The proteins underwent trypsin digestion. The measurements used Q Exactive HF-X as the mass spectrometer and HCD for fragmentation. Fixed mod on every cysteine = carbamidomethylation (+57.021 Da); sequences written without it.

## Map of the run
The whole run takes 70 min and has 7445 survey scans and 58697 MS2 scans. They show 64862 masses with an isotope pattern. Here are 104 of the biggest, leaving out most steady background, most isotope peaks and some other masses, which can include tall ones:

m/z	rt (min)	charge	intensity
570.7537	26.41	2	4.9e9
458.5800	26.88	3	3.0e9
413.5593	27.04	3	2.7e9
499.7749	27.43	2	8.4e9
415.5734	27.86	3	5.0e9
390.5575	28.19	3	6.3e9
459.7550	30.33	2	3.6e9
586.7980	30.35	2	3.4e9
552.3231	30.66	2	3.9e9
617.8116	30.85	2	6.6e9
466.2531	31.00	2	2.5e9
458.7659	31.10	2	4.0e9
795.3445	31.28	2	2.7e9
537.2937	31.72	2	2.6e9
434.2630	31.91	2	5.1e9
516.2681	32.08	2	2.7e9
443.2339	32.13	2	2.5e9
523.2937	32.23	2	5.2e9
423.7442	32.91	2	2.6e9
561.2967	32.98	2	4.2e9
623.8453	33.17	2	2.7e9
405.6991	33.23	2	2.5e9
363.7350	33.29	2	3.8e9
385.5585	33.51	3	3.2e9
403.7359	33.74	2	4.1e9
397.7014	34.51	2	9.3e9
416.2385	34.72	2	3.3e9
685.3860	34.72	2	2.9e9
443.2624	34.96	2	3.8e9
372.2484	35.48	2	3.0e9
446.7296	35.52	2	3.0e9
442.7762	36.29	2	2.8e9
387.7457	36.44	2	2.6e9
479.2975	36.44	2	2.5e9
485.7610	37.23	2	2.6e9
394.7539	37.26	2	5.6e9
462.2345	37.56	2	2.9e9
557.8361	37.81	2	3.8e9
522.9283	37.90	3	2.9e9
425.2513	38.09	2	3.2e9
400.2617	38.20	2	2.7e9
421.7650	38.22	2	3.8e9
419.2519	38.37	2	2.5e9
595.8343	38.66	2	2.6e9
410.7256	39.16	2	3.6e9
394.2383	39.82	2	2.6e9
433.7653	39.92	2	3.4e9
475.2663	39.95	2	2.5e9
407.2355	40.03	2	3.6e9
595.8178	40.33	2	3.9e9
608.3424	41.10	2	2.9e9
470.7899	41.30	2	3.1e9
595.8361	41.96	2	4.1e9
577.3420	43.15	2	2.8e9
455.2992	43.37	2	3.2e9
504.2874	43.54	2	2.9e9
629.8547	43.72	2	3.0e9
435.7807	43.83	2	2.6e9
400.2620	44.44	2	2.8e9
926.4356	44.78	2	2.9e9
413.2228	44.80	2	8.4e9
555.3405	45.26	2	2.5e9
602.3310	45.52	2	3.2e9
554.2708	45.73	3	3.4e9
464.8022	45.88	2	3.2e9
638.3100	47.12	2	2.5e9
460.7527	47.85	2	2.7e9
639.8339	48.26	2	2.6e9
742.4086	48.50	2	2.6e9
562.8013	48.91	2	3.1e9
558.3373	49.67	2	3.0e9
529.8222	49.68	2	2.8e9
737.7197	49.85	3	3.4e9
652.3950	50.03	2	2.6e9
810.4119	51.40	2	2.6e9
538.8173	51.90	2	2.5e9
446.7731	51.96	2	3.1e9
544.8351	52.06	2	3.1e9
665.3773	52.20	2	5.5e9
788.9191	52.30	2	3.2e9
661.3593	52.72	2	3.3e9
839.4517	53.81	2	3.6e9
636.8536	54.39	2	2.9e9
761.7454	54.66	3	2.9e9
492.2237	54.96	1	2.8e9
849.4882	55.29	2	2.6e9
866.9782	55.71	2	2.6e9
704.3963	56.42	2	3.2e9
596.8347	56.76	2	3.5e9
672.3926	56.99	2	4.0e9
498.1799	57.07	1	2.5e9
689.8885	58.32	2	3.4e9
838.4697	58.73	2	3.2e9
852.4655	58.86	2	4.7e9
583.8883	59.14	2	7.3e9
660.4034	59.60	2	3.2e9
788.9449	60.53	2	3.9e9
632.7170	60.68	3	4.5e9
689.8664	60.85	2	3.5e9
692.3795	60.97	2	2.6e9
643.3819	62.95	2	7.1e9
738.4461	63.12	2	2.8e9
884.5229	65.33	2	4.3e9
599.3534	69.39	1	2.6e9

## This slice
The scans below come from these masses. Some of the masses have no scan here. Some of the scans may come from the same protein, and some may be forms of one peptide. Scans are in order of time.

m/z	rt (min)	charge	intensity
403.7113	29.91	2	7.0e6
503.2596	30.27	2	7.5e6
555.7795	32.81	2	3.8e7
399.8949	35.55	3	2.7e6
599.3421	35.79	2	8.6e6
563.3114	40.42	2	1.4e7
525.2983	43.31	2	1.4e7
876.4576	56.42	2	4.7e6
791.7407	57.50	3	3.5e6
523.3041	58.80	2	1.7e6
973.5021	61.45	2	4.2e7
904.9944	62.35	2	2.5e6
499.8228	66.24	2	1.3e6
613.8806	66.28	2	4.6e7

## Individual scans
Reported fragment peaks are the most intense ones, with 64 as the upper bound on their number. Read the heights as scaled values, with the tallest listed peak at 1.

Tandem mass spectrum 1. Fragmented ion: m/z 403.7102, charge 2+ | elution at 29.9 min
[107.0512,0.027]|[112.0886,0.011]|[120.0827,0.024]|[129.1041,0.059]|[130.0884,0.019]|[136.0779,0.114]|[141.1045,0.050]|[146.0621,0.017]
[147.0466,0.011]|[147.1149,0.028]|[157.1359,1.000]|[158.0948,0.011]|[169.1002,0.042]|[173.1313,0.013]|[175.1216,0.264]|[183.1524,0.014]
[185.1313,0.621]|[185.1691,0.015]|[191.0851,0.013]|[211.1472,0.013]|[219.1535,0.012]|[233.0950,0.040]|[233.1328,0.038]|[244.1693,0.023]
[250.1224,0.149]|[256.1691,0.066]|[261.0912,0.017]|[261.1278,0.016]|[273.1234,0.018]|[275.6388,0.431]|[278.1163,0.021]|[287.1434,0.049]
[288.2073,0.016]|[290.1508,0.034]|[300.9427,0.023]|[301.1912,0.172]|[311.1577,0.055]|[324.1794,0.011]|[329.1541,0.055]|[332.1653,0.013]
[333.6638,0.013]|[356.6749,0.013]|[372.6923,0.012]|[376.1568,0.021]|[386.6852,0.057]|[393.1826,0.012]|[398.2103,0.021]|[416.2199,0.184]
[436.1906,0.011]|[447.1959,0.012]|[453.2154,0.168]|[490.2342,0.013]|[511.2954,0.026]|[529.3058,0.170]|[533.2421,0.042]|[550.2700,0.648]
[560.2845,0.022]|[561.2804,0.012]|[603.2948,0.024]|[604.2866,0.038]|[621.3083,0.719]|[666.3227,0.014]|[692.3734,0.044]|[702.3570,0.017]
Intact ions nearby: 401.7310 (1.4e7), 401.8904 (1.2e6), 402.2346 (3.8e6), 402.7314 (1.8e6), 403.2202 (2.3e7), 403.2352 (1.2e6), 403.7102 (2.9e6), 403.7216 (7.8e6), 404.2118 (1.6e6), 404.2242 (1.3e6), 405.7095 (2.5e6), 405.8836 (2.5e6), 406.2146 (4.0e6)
Candidate: NYIDGPK
Estimated confidence: confident, 99%
Lower-ranked matches: nothing close
Ion assignments:
y1-H2O 129.10
y1-NH3 130.09
Imm-Y 136.08
y1 147.11
y2 244.17
a2 250.12
b2-NH3 261.09
b2 278.12
y3 301.19
y4-H2O 398.21
y4 416.22
y5-H2O 511.30
y5 529.31
y6 692.37

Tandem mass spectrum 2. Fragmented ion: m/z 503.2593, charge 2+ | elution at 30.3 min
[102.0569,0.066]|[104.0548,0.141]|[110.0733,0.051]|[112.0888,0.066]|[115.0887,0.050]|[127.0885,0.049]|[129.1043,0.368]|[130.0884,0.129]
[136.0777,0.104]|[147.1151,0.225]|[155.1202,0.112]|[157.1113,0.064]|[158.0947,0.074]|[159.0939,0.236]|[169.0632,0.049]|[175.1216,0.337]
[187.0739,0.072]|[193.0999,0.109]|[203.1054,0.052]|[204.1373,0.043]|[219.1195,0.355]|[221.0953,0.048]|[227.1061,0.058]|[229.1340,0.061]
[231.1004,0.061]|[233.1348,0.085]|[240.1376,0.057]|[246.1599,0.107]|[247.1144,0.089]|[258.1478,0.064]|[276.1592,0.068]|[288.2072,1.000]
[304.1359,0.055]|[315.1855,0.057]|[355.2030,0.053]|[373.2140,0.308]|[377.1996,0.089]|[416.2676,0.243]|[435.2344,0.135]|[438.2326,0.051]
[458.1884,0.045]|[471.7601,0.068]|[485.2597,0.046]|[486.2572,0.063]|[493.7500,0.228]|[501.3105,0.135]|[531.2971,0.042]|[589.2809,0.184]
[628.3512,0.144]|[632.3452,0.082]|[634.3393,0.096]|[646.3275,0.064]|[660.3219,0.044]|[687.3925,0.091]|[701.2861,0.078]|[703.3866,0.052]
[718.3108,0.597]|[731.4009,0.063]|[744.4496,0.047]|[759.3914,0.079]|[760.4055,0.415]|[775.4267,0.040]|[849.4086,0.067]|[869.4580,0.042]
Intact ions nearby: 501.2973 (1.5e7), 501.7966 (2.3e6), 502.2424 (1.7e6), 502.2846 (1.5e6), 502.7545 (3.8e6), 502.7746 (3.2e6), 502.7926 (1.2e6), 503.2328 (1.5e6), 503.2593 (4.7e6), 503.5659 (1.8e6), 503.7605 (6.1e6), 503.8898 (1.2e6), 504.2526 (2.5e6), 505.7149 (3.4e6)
Candidate: EGMWKPEK selected as M+1
Estimated confidence: confident, 99%
Lower-ranked matches: nothing close
Ion assignments:
a1 102.06
Imm-M 104.05
y1-H2O 129.10
y1-NH3 130.09
y1 147.12
Imm-W 159.09
b2-H2O 169.06
b2 187.07
y2-H2O 258.15
y2 276.16
y3-H2O 355.20
y3 373.21
y7^2 438.23
p-H2O^2 493.75
y4 501.31
y5 687.39

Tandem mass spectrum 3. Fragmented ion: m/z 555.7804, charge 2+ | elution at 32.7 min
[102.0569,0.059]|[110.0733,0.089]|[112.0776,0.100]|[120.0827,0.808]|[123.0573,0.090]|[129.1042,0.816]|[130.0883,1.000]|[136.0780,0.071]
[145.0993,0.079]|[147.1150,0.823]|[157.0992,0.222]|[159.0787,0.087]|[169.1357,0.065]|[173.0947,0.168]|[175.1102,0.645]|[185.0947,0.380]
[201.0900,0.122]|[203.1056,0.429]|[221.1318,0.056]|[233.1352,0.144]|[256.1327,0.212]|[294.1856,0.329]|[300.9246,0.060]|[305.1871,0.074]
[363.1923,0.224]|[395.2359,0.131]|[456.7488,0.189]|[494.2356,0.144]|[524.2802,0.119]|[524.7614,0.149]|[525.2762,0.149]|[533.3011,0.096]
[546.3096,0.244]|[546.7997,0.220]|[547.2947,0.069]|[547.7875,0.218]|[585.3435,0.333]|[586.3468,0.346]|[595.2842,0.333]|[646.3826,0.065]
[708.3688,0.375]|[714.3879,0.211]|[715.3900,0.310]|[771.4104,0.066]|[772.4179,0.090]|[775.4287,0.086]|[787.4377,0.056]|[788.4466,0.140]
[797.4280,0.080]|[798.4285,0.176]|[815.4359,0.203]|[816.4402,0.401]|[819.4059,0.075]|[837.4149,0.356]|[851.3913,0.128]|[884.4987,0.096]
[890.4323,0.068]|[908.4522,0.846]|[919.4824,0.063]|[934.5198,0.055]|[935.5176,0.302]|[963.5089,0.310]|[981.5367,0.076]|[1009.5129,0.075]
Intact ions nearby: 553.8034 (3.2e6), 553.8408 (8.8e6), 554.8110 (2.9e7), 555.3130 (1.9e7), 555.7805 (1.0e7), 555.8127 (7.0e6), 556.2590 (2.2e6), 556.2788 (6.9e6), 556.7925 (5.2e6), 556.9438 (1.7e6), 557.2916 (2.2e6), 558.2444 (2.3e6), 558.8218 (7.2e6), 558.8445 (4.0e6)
Candidate: TTAELTMSEK
Estimated confidence: confident, 99%
Lower-ranked matches: nothing close
Ion assignments:
Imm-E 102.06
y1-H2O 129.10
y1-NH3 130.09
internal-TA-CO 145.10
y1 147.12
internal-TA 173.09
a2 175.11
b2-H2O 185.09
internal-AE 201.09
b2 203.11
b3-H2O 256.13
y3 363.19
y4 494.24
y5 595.28
y6 708.37
y7-H2O 819.41
y7 837.41
y8 908.45

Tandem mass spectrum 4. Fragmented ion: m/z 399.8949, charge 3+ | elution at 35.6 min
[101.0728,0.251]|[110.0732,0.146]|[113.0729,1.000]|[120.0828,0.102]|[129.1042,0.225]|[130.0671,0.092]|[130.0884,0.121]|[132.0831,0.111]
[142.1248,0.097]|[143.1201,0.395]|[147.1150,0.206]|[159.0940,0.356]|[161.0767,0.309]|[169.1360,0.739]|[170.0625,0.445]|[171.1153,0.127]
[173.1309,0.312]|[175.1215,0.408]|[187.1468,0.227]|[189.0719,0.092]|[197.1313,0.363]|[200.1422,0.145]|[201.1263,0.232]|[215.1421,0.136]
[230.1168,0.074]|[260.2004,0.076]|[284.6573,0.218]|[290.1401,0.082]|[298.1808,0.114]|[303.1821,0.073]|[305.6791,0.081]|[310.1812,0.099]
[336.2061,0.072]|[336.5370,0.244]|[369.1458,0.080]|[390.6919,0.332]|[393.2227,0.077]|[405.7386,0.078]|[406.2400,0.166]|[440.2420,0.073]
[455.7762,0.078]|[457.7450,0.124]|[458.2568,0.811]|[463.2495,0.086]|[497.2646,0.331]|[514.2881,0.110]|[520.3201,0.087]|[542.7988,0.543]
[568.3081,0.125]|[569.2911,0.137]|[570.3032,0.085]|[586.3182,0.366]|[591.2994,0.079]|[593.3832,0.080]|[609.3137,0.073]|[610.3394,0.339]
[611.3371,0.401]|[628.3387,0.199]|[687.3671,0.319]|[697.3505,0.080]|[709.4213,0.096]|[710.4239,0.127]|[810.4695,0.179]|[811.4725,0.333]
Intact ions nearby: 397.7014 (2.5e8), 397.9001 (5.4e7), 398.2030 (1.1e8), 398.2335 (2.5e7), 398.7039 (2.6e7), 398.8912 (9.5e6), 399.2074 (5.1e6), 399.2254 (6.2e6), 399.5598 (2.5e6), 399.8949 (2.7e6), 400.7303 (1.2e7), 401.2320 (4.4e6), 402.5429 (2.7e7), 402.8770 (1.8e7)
Candidate: LGIEVERPER
Estimated confidence: probable, 90%
Lower-ranked matches: nothing close
Ion assignments:
a2 143.12
b2 171.12
y1 175.12
y6^2 393.22
y7^2 457.75
y8^2 514.29
y9^2 542.80

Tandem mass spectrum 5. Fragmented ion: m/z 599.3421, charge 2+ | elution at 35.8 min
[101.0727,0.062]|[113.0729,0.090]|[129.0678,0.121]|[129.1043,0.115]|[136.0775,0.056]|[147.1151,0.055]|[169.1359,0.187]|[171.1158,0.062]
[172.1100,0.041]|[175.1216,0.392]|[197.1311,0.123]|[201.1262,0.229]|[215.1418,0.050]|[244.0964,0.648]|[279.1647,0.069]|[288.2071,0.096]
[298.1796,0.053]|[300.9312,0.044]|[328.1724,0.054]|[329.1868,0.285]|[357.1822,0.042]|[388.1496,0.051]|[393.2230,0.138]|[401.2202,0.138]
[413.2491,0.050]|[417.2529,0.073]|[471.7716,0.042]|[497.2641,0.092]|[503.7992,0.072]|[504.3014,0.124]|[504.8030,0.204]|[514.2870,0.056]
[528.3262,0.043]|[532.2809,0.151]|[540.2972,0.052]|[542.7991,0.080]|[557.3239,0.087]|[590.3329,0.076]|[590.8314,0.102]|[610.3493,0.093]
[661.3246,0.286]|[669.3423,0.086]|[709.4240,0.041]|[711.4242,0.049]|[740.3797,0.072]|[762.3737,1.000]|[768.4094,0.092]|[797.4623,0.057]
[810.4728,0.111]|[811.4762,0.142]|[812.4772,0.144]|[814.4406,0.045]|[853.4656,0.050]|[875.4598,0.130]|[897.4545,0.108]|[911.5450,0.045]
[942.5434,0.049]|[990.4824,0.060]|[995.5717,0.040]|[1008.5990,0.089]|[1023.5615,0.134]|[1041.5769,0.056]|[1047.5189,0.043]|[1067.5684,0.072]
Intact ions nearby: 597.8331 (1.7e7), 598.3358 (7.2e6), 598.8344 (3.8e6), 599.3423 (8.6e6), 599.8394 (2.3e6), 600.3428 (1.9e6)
The same neutral mass as scan 4, in a different charge state and at about the same time. The peaks in common include that scan's b2, y1, y6^2, y8^2 and y9^2.
Candidate: LGIEVERPER
Estimated confidence: confident, 99%
Lower-ranked matches: nothing close
Ion assignments:
b2 171.12
y1 175.12
y6^2 393.22
y3 401.22
b4 413.25
y8^2 514.29
y4-NH3 540.30
y9^2 542.80
y4 557.32
p-H2O^2 590.33
p-NH3^2 590.83
y5-NH3 669.34
y6-NH3 768.41
b7 797.46
y7-NH3 897.45
a9 995.57
b9 1023.56
y9-NH3 1067.57
Probably co-isolated: GMPVTVIGHQR, 2+, precursor 597.83. Ions: y4 497.26, y5 610.35, y6 709.42, y7 810.47

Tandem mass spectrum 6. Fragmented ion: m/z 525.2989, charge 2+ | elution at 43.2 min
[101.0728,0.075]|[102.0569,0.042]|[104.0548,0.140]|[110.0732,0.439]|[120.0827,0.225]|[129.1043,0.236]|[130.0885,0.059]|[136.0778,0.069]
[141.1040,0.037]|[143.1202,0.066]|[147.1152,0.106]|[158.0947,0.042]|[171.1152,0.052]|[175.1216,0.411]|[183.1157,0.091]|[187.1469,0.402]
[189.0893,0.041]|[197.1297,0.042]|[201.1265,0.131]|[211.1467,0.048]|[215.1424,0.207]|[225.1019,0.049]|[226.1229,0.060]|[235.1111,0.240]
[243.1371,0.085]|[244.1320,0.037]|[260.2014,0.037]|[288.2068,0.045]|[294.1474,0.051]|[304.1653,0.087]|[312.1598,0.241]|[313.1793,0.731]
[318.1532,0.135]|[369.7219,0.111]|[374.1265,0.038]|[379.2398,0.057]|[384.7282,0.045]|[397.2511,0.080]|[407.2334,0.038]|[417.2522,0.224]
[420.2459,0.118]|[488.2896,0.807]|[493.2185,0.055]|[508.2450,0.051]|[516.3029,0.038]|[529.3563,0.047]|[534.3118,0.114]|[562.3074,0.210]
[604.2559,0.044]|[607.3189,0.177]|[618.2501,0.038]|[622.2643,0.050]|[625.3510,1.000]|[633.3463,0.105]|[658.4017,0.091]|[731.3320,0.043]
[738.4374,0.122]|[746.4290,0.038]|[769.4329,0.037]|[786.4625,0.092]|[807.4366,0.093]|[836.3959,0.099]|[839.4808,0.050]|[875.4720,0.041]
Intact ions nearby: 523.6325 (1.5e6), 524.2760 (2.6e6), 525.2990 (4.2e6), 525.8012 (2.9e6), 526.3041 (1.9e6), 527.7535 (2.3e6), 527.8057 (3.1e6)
Candidate: [Gln->pyro-Glu]-QVTIHALER
Estimated confidence: confident, 99%
Lower-ranked matches: nothing close
Ion assignments:
Imm-Q 101.07
Imm-E 102.06
Imm-H 110.07
y1-NH3 158.09
y1 175.12
a2 183.12
internal-TI-CO 187.15
internal-TI-H2O 197.13
internal-VT 201.13
internal-TI 215.14
internal-LE 243.14
b3-H2O 294.15
y2 304.17
b3 312.16
y5^2 313.18
y6^2 369.72
b4-H2O 407.23
y3 417.25
y7^2 420.25
y4 488.29
a5 534.31
b5 562.31
y5 625.35
b6 633.35
y6 738.44
b7 746.43
y7 839.48
b8 875.47

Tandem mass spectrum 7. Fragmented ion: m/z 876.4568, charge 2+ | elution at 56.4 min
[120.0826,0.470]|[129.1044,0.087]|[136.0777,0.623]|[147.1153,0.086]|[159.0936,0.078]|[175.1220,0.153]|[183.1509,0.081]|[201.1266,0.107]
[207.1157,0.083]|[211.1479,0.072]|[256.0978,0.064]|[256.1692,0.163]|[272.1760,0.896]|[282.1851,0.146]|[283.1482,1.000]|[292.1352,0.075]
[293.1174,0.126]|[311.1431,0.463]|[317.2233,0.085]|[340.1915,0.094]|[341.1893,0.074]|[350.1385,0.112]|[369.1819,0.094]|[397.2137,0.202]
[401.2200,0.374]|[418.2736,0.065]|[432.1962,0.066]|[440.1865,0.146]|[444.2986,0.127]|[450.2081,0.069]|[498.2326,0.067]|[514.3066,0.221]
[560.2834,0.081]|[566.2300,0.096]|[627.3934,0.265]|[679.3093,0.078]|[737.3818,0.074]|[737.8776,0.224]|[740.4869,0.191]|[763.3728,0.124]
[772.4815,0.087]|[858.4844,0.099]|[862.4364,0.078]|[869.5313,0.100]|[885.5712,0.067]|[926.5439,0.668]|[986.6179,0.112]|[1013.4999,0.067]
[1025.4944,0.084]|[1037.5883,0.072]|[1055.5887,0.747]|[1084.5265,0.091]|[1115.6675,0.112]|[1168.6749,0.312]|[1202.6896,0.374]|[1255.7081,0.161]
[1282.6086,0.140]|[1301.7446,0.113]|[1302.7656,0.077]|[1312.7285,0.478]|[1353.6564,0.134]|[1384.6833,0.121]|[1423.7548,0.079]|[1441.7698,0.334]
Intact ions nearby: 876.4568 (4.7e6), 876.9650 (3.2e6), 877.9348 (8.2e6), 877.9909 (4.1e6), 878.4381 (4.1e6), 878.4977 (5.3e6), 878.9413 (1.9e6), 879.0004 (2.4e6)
Candidate: FYEGSIEGEILLEPR
Estimated confidence: confident, 99%
Lower-ranked matches: nothing close
Ion assignments:
Imm-F 120.08
Imm-Y 136.08
y1 175.12
internal-SI 201.13
y2 272.18
a2 283.15
internal-YE 293.12
b2 311.14
internal-LEP 340.19
internal-YEG 350.14
y3 401.22
b3 440.19
y4 514.31
b5-H2O 566.23
y5 627.39
y8 926.54
y9 1055.59
y10 1168.67
y11 1255.71
y12 1312.73
y13-H2O 1423.75
y13 1441.77
Probably co-isolated: AYGSAVSETLNTIGIVR, 2+, precursor 875.98. Ions: b3 292.14, y4 444.30, b5 450.21, y7 772.48, y9 986.62, y11 1202.69

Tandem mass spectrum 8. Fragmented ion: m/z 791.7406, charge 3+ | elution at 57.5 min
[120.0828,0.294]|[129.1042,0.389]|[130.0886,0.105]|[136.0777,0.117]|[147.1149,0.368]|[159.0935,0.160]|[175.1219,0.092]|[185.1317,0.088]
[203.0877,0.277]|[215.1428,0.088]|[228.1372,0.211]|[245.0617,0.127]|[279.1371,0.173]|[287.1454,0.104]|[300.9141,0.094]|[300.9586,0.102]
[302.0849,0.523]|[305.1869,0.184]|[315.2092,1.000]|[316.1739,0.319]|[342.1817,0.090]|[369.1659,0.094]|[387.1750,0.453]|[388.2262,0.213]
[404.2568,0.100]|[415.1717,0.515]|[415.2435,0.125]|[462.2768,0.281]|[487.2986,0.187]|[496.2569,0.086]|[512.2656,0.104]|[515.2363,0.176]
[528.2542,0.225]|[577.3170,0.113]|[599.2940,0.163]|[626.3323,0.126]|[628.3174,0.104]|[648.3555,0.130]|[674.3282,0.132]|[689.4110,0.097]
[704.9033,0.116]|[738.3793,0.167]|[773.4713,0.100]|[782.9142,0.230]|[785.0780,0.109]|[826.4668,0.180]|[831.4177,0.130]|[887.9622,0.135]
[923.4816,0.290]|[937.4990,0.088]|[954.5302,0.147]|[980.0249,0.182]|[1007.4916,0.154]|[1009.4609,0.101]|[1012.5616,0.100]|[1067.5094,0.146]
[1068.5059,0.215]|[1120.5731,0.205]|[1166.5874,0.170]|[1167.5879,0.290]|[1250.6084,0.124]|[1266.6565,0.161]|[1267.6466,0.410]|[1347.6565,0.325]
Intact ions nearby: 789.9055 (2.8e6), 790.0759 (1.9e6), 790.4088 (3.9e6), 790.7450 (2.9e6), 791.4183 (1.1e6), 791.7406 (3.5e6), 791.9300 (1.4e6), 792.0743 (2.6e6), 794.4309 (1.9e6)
Candidate: M[Oxidation]N[Ammonia-loss]GILALWKPAGITSHDCVYK
Estimated confidence: likely, 75%
Lower-ranked matches: nothing close
Ion assignments:
y1-H2O 129.10
y1-NH3 130.09
Imm-Y 136.08
y1 147.11
Imm-W 159.09
b2 245.06
b3 302.08
a4 387.18
b4 415.17
b5 528.25
b6 599.29
b12^2 626.33
y12^2 674.33
y13^2 738.38
y14^2 831.42
y15^2 887.96
y16^2 923.48
y17^2 980.02
y8 1009.46
y11 1250.61
y12 1347.66

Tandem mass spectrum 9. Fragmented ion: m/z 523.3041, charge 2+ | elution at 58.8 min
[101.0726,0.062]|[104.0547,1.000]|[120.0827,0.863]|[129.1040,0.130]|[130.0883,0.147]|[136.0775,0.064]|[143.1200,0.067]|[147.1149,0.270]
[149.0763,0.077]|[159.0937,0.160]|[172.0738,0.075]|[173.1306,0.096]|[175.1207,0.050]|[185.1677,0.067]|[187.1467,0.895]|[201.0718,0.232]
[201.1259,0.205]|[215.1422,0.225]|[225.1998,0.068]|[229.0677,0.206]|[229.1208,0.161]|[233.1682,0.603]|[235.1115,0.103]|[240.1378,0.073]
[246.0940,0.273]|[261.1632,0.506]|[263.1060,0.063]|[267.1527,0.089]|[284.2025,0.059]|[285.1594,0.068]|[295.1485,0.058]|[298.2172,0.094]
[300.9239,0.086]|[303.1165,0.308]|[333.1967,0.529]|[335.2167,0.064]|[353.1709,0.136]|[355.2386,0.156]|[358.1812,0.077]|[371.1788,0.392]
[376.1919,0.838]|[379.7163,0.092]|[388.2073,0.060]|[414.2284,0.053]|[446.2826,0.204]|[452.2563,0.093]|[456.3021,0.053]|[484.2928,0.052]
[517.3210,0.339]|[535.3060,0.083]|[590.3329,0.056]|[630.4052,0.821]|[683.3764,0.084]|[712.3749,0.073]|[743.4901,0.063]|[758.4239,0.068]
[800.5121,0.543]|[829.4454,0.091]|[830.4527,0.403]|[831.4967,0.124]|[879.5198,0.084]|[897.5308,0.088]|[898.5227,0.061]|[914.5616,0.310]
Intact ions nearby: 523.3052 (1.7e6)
Candidate: MNGILALWK
Estimated confidence: confident, 99%
Lower-ranked matches: nothing close
Ion assignments:
Imm-M 104.05
y1-H2O 129.10
y1-NH3 130.09
y1 147.11
Imm-W 159.09
b2-NH3 229.07
b2 246.09
internal-GIL 284.20
internal-NGI 285.16
internal-ILA 298.22
b3 303.12
y2 333.20
internal-GILA 355.24
y3 446.28
y4 517.32
y5 630.41
y6 743.49
y7 800.51
y8-NH3 897.53
y8 914.56

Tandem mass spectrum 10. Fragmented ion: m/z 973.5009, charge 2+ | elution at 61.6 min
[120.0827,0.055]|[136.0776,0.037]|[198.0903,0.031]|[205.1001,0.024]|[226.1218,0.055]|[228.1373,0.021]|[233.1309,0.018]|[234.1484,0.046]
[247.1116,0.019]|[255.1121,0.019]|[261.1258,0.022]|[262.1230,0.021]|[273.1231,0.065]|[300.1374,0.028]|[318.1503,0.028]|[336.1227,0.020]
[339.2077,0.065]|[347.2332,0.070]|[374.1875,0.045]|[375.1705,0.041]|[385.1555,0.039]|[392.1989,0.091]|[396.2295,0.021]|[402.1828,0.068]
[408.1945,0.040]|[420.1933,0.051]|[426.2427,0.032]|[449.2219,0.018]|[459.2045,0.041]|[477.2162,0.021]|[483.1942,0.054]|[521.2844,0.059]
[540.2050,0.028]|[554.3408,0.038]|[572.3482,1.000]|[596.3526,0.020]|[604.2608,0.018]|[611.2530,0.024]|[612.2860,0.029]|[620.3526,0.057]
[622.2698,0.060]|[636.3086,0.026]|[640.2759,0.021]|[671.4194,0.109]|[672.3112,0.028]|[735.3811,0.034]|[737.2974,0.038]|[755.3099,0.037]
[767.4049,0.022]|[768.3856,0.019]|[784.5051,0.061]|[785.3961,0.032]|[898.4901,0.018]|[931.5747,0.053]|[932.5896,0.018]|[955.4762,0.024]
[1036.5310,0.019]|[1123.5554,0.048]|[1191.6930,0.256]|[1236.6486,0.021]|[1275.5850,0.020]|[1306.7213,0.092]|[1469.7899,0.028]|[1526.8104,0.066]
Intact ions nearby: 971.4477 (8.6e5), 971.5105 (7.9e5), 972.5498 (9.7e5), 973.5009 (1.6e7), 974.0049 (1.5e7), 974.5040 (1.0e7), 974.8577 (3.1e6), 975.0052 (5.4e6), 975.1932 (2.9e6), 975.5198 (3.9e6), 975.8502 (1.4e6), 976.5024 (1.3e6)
Candidate: GSAGFGYDPYFLVPQLSK
Estimated confidence: confident, 99%
Lower-ranked matches: nothing close
Ion assignments:
Imm-F 120.08
Imm-Y 136.08
b3-H2O 198.09
internal-GF 205.10
internal-PQ 226.12
internal-PY-CO 233.13
y2 234.15
b4-H2O 255.11
internal-PY 261.13
internal-GFG 262.12
b4 273.12
internal-GYD 336.12
internal-PQL 339.21
y3 347.23
a5 392.20
b5-H2O 402.18
internal-PYF 408.19
b5 420.19
internal-PQLS 426.24
a6 449.22
b6-H2O 459.20
b6 477.22
internal-FGYD 483.19
internal-PYFL 521.28
y5-H2O 554.34
y5 572.35
y10^2 596.35
a7 612.29
internal-PYFLV 620.35
b7-H2O 622.27
b7 640.28
y6 671.42
b8-H2O 737.30
b8 755.31
y7 784.51
y8 931.57
y10 1191.69
b12 1275.59
y11 1306.72
y12 1469.79
y13 1526.81

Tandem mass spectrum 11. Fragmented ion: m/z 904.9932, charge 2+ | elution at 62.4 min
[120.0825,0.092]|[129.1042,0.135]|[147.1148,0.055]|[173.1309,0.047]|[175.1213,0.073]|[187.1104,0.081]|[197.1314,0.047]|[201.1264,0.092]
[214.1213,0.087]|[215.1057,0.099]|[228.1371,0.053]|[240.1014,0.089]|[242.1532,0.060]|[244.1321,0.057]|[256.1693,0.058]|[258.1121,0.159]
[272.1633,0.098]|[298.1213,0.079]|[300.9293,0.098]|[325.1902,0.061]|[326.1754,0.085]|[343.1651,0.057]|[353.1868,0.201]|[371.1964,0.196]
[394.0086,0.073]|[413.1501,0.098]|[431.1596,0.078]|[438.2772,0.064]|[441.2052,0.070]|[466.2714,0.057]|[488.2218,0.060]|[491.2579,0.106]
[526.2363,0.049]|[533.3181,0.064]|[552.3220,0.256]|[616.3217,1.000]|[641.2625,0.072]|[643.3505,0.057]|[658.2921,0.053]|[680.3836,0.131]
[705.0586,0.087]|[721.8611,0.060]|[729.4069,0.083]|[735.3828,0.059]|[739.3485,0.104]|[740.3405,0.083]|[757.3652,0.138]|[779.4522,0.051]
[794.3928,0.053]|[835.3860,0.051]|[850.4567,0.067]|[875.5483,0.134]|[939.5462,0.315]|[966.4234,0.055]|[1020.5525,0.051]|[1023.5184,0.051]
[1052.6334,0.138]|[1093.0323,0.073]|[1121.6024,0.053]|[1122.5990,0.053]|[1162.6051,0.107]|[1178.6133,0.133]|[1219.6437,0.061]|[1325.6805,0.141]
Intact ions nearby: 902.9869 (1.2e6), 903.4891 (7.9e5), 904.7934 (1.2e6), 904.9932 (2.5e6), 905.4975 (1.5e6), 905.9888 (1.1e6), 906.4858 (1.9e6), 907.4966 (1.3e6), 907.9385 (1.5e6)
Candidate: EWDLNVLPIIPPQM[Oxidation]K
Estimated confidence: probable, 90%
Lower-ranked matches: nothing close
Ion assignments:
y1-H2O 129.10
y1 147.11
b2-H2O 298.12
internal-DLN 343.17
b3-H2O 413.15
b3 431.16
b4-H2O 526.24
y5-CH4SO 552.32
y5 616.32
b5-NH3 641.26
b5 658.29
y6 729.41
b6-H2O 739.35
b6-NH3 740.34
b6 757.37
y8-CH4SO 875.55
y8 939.55
y9 1052.63

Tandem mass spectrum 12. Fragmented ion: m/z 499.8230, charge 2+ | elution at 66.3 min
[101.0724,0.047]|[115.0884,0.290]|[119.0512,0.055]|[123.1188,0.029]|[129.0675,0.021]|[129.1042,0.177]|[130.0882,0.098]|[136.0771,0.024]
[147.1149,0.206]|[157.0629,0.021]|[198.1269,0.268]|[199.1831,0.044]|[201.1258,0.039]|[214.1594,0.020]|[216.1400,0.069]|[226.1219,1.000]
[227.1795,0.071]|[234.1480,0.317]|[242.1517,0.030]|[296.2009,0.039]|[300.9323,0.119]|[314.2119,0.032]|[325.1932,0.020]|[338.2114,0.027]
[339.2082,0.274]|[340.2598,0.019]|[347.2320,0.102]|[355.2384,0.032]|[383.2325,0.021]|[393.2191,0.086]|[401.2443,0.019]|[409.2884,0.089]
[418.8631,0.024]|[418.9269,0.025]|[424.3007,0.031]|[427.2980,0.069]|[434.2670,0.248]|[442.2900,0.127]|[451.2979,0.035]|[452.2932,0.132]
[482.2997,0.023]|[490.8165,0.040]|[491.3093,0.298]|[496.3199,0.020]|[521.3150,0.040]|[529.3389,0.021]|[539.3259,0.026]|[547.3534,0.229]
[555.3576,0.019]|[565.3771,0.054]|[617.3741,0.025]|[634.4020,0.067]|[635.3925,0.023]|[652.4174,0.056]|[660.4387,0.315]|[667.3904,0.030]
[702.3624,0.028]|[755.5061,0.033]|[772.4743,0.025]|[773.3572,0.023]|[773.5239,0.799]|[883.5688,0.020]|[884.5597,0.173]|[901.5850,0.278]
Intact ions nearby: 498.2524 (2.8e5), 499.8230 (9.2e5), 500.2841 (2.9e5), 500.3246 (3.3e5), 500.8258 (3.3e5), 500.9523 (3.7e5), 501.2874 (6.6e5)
Candidate: PQLLLSLSK
Estimated confidence: confident, 99%
Lower-ranked matches: nothing close
Ion assignments:
Imm-Q 101.07
y1-H2O 129.10
y1-NH3 130.09
y1 147.11
a2 198.13
internal-LL-CO 199.18
internal-LS 201.13
internal-QL-CO 214.16
y2-H2O 216.14
b2 226.12
internal-LL 227.18
y2 234.15
internal-QL 242.15
internal-LLS-H2O 296.20
internal-LLS 314.21
b3 339.21
y3 347.23
internal-QLL 355.24
internal-LSLS 401.24
a4 424.30
internal-LLLS 427.30
y4 434.27
y8-H2O^2 442.29
y8^2 451.30
b4 452.29
p-H2O^2 490.82
p-NH3^2 491.31
y5-H2O 529.34
y5 547.35
b5 565.38
b6-H2O 634.40
b6 652.42
y6 660.44
y7-H2O 755.51
y7 773.52
y8-H2O 883.57
y8-NH3 884.56
y8 901.59

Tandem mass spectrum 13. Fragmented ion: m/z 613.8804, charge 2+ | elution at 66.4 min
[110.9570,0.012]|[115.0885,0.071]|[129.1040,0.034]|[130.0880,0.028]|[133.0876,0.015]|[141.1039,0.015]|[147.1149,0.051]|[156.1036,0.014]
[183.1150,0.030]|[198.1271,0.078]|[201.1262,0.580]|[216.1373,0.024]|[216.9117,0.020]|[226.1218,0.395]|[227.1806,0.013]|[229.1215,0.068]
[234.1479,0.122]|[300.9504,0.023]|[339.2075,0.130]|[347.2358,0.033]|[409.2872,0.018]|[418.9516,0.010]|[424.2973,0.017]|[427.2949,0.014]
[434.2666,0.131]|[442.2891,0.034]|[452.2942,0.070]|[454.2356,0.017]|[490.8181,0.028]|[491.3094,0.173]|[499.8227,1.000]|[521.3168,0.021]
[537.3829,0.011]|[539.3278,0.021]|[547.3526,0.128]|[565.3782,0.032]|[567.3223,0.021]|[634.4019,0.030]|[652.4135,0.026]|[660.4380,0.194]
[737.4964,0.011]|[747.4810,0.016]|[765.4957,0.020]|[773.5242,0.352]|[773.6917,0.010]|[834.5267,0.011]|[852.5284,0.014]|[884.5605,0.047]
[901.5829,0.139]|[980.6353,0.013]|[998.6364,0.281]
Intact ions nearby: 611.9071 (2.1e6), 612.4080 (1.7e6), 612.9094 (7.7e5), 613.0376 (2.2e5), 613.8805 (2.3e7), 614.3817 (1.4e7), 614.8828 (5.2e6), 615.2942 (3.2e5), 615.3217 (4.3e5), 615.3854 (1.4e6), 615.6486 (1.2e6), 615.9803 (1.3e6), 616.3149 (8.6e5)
Relative to scan 12, the neutral mass is about 228.11 Da heavier. Shared peaks include that scan's y1, y2, y3, y4, y5, y6, y7 and y8. Moved by the same mass: that scan's b2 to 454.24 (b4 here), b3 to 567.32 (b5 here).
Candidate: DLPQLLLSLSK
Estimated confidence: confident, 99%
Lower-ranked matches: nothing close
Ion assignments:
y1-H2O 129.10
y1-NH3 130.09
y1 147.11
internal-PQ-CO 198.13
a2 201.13
y2-H2O 216.14
internal-PQ 226.12
internal-LL 227.18
b2 229.12
y2 234.15
internal-LPQ 339.21
y3 347.24
internal-LLLS 427.29
y4 434.27
y8-H2O^2 442.29
internal-LPQL 452.29
b4 454.24
y9-H2O^2 490.82
y9-NH3^2 491.31
y9^2 499.82
a5 539.33
y5 547.35
internal-PQLLL 565.38
b5 567.32
internal-PQLLLS 652.41
y6 660.44
y7 773.52
y8-NH3 884.56
y8 901.58
y9-H2O 980.64
y9 998.64

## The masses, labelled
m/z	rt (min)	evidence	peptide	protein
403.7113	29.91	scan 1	NYIDGPK	topB
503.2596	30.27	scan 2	EGMWKPEK selected as M+1	truB
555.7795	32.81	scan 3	TTAELTMSEK	rdgB
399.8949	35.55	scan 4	LGIEVERPER	truB
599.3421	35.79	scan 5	LGIEVERPER	truB
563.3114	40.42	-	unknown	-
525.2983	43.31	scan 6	[Gln->pyro-Glu]-QVTIHALER	truB
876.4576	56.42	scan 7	FYEGSIEGEILLEPR	rdgB
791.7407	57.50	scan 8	M[Oxidation]N[Ammonia-loss]GILALWKPAGITSHDCVYK (uncertain)	truB, if the peptide is right
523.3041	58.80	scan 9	MNGILALWK	truB
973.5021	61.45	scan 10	GSAGFGYDPYFLVPQLSK	rdgB
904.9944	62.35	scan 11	EWDLNVLPIIPPQM[Oxidation]K	topB
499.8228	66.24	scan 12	PQLLLSLSK	rdgB
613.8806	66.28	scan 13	DLPQLLLSLSK	rdgB

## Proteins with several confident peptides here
- Scans 1 and 11: 2 peptides of DNA topoisomerase 3 (topB, A0A1D2K9H7). These scans cover residues 28-34 and 59-73 of its 721 residues.
- Scans 2, 4, 5, 6 and 9: 4 peptides of tRNA pseudouridine synthase B (truB, A0A2X0QRZ1). These scans cover residues 1-9, 134-152 and 293-300 of its 309 residues. Scan 8 may belong here too.
- Scans 3, 7, 10, 12 and 13: 5 peptides of dITP/XTP pyrophosphatase (rdgB, A0A1D2L735). These scans cover residues 134-176 and 192-202 of its 202 residues.